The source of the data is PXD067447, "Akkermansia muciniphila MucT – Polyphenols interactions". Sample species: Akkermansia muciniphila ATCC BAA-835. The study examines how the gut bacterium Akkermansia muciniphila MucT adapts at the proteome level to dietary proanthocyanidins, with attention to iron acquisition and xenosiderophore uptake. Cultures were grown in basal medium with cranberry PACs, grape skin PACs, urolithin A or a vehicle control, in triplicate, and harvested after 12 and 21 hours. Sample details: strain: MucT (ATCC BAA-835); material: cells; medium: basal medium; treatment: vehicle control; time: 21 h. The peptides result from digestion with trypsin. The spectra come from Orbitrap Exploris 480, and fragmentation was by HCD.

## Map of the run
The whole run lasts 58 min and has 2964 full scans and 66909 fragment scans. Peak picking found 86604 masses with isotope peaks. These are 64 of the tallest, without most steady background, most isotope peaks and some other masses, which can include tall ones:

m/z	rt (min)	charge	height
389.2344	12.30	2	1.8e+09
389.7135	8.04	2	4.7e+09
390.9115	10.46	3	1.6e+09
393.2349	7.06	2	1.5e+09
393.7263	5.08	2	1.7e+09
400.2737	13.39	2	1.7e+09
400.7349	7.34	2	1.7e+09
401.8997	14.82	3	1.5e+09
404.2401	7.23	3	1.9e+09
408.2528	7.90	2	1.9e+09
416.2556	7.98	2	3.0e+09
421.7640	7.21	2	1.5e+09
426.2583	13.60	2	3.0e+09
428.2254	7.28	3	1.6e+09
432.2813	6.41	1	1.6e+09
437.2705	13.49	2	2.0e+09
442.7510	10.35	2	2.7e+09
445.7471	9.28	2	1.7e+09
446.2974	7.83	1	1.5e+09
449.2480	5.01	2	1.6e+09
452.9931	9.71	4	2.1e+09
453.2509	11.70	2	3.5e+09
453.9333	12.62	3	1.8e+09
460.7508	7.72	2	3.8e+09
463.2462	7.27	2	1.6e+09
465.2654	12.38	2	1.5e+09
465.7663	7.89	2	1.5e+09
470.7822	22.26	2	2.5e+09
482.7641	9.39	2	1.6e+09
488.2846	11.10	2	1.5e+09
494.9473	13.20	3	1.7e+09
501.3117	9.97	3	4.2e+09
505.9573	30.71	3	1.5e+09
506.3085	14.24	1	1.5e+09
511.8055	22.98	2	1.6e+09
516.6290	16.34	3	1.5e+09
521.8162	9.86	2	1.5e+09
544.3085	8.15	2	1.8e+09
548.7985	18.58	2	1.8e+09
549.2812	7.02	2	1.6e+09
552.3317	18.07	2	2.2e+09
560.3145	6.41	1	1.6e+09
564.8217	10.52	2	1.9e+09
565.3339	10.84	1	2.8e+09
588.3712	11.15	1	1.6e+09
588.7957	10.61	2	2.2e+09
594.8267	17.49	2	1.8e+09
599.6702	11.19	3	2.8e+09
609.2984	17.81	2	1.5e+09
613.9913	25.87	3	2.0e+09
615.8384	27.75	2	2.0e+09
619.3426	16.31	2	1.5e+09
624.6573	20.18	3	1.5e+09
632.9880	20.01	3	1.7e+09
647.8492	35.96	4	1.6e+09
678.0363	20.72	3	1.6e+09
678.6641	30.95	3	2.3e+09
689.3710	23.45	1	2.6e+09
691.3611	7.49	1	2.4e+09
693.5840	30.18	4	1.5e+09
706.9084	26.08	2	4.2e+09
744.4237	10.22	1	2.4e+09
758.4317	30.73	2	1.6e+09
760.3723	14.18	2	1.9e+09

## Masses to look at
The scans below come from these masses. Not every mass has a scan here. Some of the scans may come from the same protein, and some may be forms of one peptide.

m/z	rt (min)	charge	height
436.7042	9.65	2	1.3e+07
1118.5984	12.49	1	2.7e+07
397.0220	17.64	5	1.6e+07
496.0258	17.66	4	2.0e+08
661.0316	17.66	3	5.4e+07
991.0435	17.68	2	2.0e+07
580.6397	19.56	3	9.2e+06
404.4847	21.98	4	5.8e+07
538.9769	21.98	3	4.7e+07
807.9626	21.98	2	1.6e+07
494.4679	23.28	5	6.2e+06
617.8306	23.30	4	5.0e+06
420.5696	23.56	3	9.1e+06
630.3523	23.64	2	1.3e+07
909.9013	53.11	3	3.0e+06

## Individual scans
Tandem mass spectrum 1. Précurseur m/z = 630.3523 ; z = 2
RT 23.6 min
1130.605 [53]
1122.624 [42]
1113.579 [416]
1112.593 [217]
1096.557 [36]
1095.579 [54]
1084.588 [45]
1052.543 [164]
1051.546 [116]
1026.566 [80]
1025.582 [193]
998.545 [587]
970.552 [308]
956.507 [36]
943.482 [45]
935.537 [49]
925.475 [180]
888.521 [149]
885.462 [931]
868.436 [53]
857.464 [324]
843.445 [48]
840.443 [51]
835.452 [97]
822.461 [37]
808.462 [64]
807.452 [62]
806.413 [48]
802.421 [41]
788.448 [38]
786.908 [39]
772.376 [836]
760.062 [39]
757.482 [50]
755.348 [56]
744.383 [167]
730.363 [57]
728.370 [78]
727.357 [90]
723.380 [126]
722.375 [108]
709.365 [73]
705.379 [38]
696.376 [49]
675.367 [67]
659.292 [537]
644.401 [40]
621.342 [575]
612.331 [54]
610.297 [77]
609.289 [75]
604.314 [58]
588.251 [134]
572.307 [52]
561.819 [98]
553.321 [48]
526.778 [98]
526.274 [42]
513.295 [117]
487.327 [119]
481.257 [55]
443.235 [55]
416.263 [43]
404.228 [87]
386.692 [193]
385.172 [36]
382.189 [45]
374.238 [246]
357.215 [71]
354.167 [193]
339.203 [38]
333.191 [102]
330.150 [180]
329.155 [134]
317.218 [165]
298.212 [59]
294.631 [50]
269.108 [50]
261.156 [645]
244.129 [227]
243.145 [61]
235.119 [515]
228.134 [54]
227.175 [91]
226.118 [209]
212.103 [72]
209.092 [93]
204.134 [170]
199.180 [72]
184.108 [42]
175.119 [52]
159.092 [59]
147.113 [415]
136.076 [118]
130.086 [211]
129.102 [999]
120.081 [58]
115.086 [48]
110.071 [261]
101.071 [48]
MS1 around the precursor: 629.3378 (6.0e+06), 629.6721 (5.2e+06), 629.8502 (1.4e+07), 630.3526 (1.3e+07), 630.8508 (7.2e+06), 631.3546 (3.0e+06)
Explained peaks:
147.113	y1+ +K
204.134	y2+ +G
317.218	y3+ +L
644.401	y6+ +VLD
757.482	y7+ +I
888.521	y8+ +M
1025.582	y9+ +H
513.295	y9++
1122.624	y10+ +P
561.819	y10++
235.119	b2+ +HP
943.482	b8+
1113.579	b10+ +LG
129.102	y1-H2O+
130.086	y1-NH3+
354.167	b3-H2O+
925.475	b8-H2O+
1095.579	b10-H2O+
621.342	precursor-H2O++
382.189	HMI internal
481.257	HMIV internal
110.071	Imm-H
Best match: HPHMIVLDLGK
Chance of being right: 0.98
Other candidates: none
From: Beta-galactosidase (Amuc_1686, B2UM60)
Looks chimeric with: RGDMQALLLNK, 2+, precursor 629.85. Ions: y2+ 261.156, b3+ 329.155, y3+ 374.238, y4+ 487.327, b5+ 588.251, b6+ 659.292, b7+ 772.376, b8+ 885.462, b9+ 998.545, b10+ 1112.593

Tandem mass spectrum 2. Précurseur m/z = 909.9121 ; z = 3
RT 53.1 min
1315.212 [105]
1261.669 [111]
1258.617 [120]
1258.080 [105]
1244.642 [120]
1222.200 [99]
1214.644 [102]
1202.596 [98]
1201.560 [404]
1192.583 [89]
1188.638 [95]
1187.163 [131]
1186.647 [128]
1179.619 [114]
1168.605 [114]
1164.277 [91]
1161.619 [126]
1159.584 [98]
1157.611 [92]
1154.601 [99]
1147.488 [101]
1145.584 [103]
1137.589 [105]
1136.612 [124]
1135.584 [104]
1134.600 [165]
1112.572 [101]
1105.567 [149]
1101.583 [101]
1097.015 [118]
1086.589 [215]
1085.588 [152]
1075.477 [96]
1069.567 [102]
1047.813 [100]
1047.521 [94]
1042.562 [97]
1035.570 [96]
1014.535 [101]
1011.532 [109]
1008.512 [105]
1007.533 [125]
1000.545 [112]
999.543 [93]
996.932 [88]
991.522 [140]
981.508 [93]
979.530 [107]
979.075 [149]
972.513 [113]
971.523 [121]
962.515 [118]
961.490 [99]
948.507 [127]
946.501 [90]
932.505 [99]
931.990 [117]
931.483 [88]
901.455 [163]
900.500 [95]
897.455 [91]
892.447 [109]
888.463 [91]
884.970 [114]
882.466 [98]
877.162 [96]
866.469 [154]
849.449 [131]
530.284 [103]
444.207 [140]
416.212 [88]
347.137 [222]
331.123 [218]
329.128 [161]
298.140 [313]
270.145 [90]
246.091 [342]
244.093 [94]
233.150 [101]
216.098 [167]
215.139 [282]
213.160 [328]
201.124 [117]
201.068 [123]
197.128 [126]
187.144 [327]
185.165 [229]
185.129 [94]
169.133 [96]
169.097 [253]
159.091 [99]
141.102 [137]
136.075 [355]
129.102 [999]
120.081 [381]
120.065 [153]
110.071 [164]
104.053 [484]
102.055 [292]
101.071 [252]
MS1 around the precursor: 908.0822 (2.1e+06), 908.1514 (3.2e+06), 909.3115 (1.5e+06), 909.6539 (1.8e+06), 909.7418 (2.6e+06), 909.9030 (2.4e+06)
Explained peaks: no ion series assigned
Best match: unassigned

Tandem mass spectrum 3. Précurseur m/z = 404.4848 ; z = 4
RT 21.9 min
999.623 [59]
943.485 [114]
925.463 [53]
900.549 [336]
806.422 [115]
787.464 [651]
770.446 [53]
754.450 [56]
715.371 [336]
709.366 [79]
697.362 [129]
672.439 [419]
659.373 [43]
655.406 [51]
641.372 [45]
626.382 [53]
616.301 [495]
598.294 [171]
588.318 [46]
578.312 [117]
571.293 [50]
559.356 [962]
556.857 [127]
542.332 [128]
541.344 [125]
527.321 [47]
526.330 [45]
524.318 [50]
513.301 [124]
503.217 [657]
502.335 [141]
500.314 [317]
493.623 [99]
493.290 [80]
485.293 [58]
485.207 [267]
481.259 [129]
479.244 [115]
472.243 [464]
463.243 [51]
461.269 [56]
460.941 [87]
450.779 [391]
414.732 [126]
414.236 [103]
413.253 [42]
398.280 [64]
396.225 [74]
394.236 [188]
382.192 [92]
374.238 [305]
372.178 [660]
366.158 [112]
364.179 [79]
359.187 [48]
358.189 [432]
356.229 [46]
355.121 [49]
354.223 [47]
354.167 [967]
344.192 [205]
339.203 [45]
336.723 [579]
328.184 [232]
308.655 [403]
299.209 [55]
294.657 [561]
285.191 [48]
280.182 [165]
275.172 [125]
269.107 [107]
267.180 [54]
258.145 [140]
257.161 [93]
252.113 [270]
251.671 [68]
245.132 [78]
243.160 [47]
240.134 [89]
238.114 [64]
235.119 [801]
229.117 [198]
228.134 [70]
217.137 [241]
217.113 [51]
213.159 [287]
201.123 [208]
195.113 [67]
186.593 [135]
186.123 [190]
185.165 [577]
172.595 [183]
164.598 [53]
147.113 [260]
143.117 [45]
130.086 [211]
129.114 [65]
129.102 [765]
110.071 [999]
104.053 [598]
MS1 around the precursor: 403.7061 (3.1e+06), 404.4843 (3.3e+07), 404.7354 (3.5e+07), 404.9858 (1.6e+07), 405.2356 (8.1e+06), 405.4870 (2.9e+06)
Relative to scan 1, the neutral mass is about 355.22 Da heavier. The peaks in common include that scan's b2+, b8+ and y1+. Shifted by that mass: scan 1's y2+ to 559.356 (y5+ here), y3+ to 672.439 (y6+ here), y6+ to 999.623 (y9+ here).
Explained peaks:
147.113	y1+ +K
275.172	y2+ +Q
374.238	y3+ +V
502.335	y4+ +K
251.671	y4++
559.356	y5+ +G
280.182	y5++
672.439	y6+ +L
336.723	y6++
787.464	y7+ +D
394.236	y7++
900.549	y8+ +L
450.779	y8++
999.623	y9+ +V
500.314	y9++
556.857	y10++ +I
460.941	y12+++ +HM
493.290	y13+++ +P
235.119	b2+ +HP
372.178	b3+ +H
186.593	b3++
503.217	b4+ +M
252.113	b4++
616.301	b5+ +I
308.655	b5++
715.371	b6+ +V
358.189	b6++
414.732	b7++ +L
943.485	b8+ +D
472.243	b8++
129.102	y1-H2O+
130.086	y1-NH3+
257.161	y2-H2O+
258.145	y2-NH3+
356.229	y3-H2O+
243.160	y4-NH3++
542.332	y5-NH3+
770.446	y7-NH3+
354.167	b3-H2O+
485.207	b4-H2O+
598.294	b5-H2O+
697.362	b6-H2O+
925.463	b8-H2O+
463.243	b8-H2O++
185.165	IV-CO internal
186.123	GK internal
201.123	LD-CO internal
213.159	IV internal
217.137	MI-CO internal
228.134	VQ internal
229.117	LD internal
245.132	MI internal
269.107	HM internal
285.191	GKV internal
299.209	LGK internal
328.184	VLD internal
366.158	PHM internal
382.192	HMI internal
413.253	GKVQ internal
414.236	DLGK internal
479.244	PHMI internal
481.259	HMIV internal
578.312	PHMIV internal
104.053	Imm-M
110.071	Imm-H
493.623	y13+++ isotope
Best match: HPHMIVLDLGKVQK
Chance of being right: 0.99
Other candidates: none
From: Beta-galactosidase (Amuc_1686, B2UM60)

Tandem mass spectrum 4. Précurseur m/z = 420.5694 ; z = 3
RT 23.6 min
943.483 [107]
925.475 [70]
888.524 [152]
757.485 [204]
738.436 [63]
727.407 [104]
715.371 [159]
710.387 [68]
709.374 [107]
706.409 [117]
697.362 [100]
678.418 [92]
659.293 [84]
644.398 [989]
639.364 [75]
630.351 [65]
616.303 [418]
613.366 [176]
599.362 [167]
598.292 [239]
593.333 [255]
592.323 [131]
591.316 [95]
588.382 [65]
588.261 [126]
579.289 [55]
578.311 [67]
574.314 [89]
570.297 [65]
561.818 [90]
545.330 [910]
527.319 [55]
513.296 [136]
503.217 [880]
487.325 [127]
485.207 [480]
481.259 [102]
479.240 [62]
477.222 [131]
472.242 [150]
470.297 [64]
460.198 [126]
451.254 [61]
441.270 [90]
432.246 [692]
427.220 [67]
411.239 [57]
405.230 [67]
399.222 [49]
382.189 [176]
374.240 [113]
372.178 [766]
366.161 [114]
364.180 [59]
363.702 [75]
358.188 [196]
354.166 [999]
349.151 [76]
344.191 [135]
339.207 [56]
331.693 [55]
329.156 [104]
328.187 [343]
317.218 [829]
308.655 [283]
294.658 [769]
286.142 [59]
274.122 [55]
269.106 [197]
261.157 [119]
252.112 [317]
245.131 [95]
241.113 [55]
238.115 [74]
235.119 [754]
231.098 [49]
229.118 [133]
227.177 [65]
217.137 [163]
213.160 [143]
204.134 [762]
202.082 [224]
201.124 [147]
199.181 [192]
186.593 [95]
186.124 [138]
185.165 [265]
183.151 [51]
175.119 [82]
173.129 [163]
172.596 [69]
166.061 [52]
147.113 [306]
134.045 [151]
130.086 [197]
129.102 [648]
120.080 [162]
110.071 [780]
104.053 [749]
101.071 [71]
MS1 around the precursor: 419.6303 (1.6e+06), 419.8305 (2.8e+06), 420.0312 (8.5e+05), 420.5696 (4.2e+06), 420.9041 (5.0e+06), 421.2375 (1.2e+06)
Same neutral mass as scan 1, in a different charge state and at about the same time. Recurring here: that scan's y1+, y2+, y3+, y6+, y7+, y8+, y9++ and y10++.
Explained peaks:
147.113	y1+ +K
204.134	y2+ +G
317.218	y3+ +L
432.246	y4+ +D
545.330	y5+ +L
644.398	y6+ +V
757.485	y7+ +I
888.524	y8+ +M
513.296	y9++ +H
561.818	y10++ +P
235.119	b2+ +HP
372.178	b3+ +H
186.593	b3++
503.217	b4+ +M
252.112	b4++
616.303	b5+ +I
308.655	b5++
715.371	b6+ +V
358.188	b6++
943.483	b8+ +LD
472.242	b8++
129.102	y1-H2O+
130.086	y1-NH3+
186.124	y2-H2O+
527.319	y5-H2O+
354.166	b3-H2O+
485.207	b4-H2O+
598.292	b5-H2O+
697.362	b6-H2O+
925.475	b8-H2O+
630.351	precursor++
185.165	IV-CO internal
201.124	LD-CO internal
213.160	IV internal
217.137	MI-CO internal
229.118	LD internal
241.113	HM-CO internal
245.131	MI internal
269.106	HM internal
286.142	DLG internal
328.187	VLD internal
366.161	PHM internal
382.189	HMI internal
399.222	LDLG internal
441.270	IVLD internal
481.259	HMIV internal
578.311	PHMIV internal
104.053	Imm-M
110.071	Imm-H
Best match: HPHMIVLDLGK
Chance of being right: 0.99
Other candidates: none
From: Beta-galactosidase (Amuc_1686, B2UM60)

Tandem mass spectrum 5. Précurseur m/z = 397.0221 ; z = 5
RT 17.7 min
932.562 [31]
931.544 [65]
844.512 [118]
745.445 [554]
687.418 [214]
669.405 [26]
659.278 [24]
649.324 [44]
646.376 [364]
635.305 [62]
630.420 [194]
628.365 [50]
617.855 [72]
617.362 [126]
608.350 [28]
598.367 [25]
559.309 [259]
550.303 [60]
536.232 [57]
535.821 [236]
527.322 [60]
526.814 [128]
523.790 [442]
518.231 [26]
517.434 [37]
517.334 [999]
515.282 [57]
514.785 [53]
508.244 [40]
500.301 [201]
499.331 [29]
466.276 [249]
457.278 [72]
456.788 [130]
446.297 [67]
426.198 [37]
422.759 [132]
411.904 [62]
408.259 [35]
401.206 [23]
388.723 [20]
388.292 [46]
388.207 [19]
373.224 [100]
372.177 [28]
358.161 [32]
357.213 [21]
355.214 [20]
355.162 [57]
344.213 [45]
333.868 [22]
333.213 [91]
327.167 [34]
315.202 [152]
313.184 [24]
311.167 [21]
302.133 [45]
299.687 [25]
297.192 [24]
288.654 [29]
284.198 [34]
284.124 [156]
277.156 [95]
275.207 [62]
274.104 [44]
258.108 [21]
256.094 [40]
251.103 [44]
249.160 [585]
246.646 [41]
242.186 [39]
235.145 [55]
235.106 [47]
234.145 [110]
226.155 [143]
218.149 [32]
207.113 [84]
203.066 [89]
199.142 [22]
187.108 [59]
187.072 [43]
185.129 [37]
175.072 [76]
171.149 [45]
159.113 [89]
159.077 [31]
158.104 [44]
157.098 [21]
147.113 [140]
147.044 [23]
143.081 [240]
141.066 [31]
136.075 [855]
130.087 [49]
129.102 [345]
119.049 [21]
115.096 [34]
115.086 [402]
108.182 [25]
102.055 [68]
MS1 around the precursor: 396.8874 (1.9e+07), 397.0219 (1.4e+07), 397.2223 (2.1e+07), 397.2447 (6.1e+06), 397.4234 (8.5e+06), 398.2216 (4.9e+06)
Explained peaks:
147.113	y1+ +K
218.149	y2+ +A
315.202	y3+ +P
158.104	y3++
687.418	y6+ +PFK
344.213	y6++
408.259	y7++ +K
456.788	y8++ +P
500.301	y9++ +S
333.868	y9+++
535.821	y10++ +A
411.904	y11+++ +Y
242.186	b2+ +IK
357.213	b3+ +D
649.324	b5+ +YE
129.102	y1-H2O+
130.087	y1-NH3+
297.192	y3-H2O+
526.814	y10-H2O++
608.350	y11-H2O++
313.184	SPK internal
373.224	KPF internal
536.232	KDYE internal
598.367	PKPFK internal
102.055	Imm-E
136.075	Imm-Y
Best match: IKDYEVYASPKPFKPAK
Chance of being right: 0.99
Other candidates: none
From: Beta-galactosidase (Amuc_1686, B2UM60)
Looks chimeric with: AADSVVEELKK, 3+, precursor 396.89. Ions: b2+ 143.081, b3+ 258.108, y2+ 275.207, y3+ 388.292, y4+ 517.334, y5+ 646.376, y6+ 745.445, y7+ 844.512, y8+ 931.544

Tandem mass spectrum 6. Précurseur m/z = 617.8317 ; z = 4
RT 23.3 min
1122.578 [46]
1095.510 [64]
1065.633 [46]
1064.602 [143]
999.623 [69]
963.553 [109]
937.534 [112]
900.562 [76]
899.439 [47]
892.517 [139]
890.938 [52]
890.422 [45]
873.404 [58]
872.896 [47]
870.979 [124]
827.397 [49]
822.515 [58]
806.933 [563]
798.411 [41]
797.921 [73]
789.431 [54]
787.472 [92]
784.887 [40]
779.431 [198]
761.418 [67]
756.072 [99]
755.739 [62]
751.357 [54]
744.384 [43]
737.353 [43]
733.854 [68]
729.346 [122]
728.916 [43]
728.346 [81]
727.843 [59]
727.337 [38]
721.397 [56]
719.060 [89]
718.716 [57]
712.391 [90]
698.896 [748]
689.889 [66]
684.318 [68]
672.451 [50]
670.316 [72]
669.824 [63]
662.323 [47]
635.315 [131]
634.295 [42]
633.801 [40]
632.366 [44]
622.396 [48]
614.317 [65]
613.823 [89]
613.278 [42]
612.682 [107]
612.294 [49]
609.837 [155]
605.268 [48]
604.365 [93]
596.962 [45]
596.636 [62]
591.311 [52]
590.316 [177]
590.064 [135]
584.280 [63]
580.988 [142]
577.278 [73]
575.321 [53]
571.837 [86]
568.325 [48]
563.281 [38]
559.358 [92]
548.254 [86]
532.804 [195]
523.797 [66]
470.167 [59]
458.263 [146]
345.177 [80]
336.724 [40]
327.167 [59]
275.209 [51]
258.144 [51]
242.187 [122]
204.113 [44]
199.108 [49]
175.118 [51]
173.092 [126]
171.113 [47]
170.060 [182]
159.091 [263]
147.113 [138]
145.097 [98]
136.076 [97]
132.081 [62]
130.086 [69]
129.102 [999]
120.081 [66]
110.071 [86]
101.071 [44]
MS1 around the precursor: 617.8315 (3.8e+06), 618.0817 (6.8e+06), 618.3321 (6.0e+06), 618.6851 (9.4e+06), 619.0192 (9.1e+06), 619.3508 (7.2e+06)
Against scan 3, the neutral mass is about 853.39 Da heavier. Recurring here: that scan's y1+, y5+, y6+, y6++, y7+, y8+ and y9+. Moved by the same mass, divided by the ion's charge: scan 3's b3++ to 613.278 (b10++ here), b6++ to 784.887 (b13++ here).
Explained peaks:
147.113	y1+ +K
559.358	y5+
672.451	y6+ +L
336.724	y6++
787.472	y7+ +D
900.562	y8+ +L
999.623	y9+ +V
718.716	y19+++
761.418	y20+++ +Q
613.278	b10++
784.887	b13++ +MIV
129.102	y1-H2O+
130.086	y1-NH3+
258.144	y2-NH3+
470.167	b4-NH3+
890.422	b15-NH3++
101.071	Imm-Q
110.071	Imm-H
159.091	Imm-W
Best match: WQGDNPRHPHMIVLDLGKVQK
Chance of being right: 0.90
Other candidates: none
From: Beta-galactosidase (Amuc_1686, B2UM60)
Looks chimeric with: LKTDPSFKDSLAYLKK, 3+, precursor 618.69. Ions: b2+ 242.187, y2+ 275.209, b4+ 458.263, y5+ 622.396, y7+ 822.515, y8+ 937.534, y9+ 1065.633

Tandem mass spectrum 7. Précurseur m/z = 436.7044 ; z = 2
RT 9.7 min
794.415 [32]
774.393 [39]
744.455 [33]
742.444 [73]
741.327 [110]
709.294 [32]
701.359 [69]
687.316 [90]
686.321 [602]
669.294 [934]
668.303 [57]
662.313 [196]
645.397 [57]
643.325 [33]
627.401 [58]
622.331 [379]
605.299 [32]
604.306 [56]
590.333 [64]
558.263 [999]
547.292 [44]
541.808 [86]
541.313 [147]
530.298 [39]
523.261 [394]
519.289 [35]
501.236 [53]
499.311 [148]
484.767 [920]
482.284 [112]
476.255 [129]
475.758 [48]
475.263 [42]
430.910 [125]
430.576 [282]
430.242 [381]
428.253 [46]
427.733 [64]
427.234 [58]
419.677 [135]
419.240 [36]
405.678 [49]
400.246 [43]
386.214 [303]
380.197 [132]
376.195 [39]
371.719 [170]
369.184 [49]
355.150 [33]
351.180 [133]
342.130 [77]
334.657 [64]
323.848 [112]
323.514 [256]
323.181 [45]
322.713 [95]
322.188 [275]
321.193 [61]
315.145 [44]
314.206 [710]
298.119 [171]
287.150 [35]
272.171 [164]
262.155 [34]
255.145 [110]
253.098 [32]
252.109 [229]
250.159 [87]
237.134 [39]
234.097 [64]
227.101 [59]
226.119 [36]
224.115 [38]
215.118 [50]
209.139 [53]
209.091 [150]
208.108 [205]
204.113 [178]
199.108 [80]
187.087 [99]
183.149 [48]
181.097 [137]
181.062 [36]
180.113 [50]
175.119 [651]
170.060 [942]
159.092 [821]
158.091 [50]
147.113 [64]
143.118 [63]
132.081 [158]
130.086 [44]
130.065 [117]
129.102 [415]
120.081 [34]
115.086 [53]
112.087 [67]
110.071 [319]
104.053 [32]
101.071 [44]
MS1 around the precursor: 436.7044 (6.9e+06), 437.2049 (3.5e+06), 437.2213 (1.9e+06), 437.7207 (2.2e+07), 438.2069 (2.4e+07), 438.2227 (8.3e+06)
Explained peaks:
175.119	y1+ +R
272.171	y2+ +P
386.214	y3+ +N
501.236	y4+ +D
558.263	y5+ +G
686.321	y6+ +Q
315.145	b2+ +WQ
158.091	y1-NH3+
255.145	y2-NH3+
369.184	y3-NH3+
669.294	y6-NH3+
334.657	y6-H2O++
298.119	b2-NH3+
287.150	a2+
101.071	Imm-Q
112.087	Imm-R-NH3
159.092	Imm-W
Best match: WQGDNPR
Chance of being right: 0.99
Other candidates: none
From: Beta-galactosidase (Amuc_1686, B2UM60)

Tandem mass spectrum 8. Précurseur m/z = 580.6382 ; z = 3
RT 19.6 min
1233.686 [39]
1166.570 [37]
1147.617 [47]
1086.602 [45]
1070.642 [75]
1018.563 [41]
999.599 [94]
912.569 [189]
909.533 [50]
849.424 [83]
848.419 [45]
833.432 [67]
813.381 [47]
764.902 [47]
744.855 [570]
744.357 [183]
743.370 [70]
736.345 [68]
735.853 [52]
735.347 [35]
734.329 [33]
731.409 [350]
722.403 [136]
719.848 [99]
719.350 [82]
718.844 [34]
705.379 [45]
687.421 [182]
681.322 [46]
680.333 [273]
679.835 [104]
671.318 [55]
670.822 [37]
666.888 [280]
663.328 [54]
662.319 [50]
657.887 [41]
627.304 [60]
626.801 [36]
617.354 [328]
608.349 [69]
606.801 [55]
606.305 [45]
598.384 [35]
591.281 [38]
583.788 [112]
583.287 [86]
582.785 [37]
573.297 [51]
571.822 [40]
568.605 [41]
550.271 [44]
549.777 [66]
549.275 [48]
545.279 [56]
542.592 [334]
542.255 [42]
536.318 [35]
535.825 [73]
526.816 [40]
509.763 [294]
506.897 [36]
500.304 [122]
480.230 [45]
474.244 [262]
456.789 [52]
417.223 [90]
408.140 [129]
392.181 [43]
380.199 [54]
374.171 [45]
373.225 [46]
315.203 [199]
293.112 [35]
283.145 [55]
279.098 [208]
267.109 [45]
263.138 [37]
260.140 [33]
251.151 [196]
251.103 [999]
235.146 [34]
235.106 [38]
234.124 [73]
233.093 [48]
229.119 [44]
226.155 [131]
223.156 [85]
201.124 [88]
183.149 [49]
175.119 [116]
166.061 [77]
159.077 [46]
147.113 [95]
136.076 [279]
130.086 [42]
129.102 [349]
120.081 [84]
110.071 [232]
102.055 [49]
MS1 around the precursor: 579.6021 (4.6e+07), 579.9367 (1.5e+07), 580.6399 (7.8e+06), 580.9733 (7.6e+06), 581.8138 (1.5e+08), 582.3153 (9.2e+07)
Against scan 5, this peptide measures about 241.18 Da lighter. Shared peaks include that scan's y1+, y3+, y6+, y8++, y9++ and y10++. Moved by the same mass: that scan's b5+ to 408.140 (b3+ here).
Explained peaks:
147.113	y1+ +K
315.203	y3+ +PA
687.421	y6+ +PFK
912.569	y8+ +PK
456.789	y8++
999.599	y9+ +S
500.304	y9++
1070.642	y10+ +A
535.825	y10++
617.354	y11++ +Y
666.888	y12++ +V
731.409	y13++ +E
279.098	b2+ +DY
408.140	b3+ +E
129.102	y1-H2O+
130.086	y1-NH3+
201.124	y2-NH3+
526.816	y10-H2O++
608.349	y11-H2O++
657.887	y12-H2O++
722.403	y13-H2O++
251.103	a2+
373.225	KPF internal
374.171	YEV-H2O internal
392.181	YEV internal
102.055	Imm-E
120.081	Imm-F
136.076	Imm-Y
Best match: DYEVYASPKPFKPAK
Chance of being right: 0.99
Other candidates: none
From: Beta-galactosidase (Amuc_1686, B2UM60)

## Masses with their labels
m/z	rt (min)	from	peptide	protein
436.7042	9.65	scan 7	WQGDNPR	Beta-galactosidase (B2UM60)
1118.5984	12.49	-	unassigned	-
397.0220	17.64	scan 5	IKDYEVYASPKPFKPAK	Beta-galactosidase (B2UM60)
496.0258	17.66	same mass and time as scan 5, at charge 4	IKDYEVYASPKPFKPAK	Beta-galactosidase (B2UM60)
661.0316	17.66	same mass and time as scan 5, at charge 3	IKDYEVYASPKPFKPAK	Beta-galactosidase (B2UM60)
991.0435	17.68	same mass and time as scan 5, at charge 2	IKDYEVYASPKPFKPAK	Beta-galactosidase (B2UM60)
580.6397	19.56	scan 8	DYEVYASPKPFKPAK	Beta-galactosidase (B2UM60)
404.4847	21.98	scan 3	HPHMIVLDLGKVQK	Beta-galactosidase (B2UM60)
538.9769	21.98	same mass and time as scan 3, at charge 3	HPHMIVLDLGKVQK	Beta-galactosidase (B2UM60)
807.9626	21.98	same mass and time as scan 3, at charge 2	HPHMIVLDLGKVQK	Beta-galactosidase (B2UM60)
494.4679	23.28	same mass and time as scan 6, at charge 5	WQGDNPRHPHMIVLDLGKVQK	Beta-galactosidase (B2UM60)
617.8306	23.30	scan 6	WQGDNPRHPHMIVLDLGKVQK	Beta-galactosidase (B2UM60)
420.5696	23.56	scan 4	HPHMIVLDLGK	Beta-galactosidase (B2UM60)
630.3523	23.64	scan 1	HPHMIVLDLGK	Beta-galactosidase (B2UM60)
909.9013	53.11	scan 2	unassigned	-

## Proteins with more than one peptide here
- Scans 1, 3, 4, 5, 6, 7 and 8: 6 peptides of Beta-galactosidase (Amuc_1686, B2UM60). These scans cover residues 727-747 and 764-780 of its 780 residues.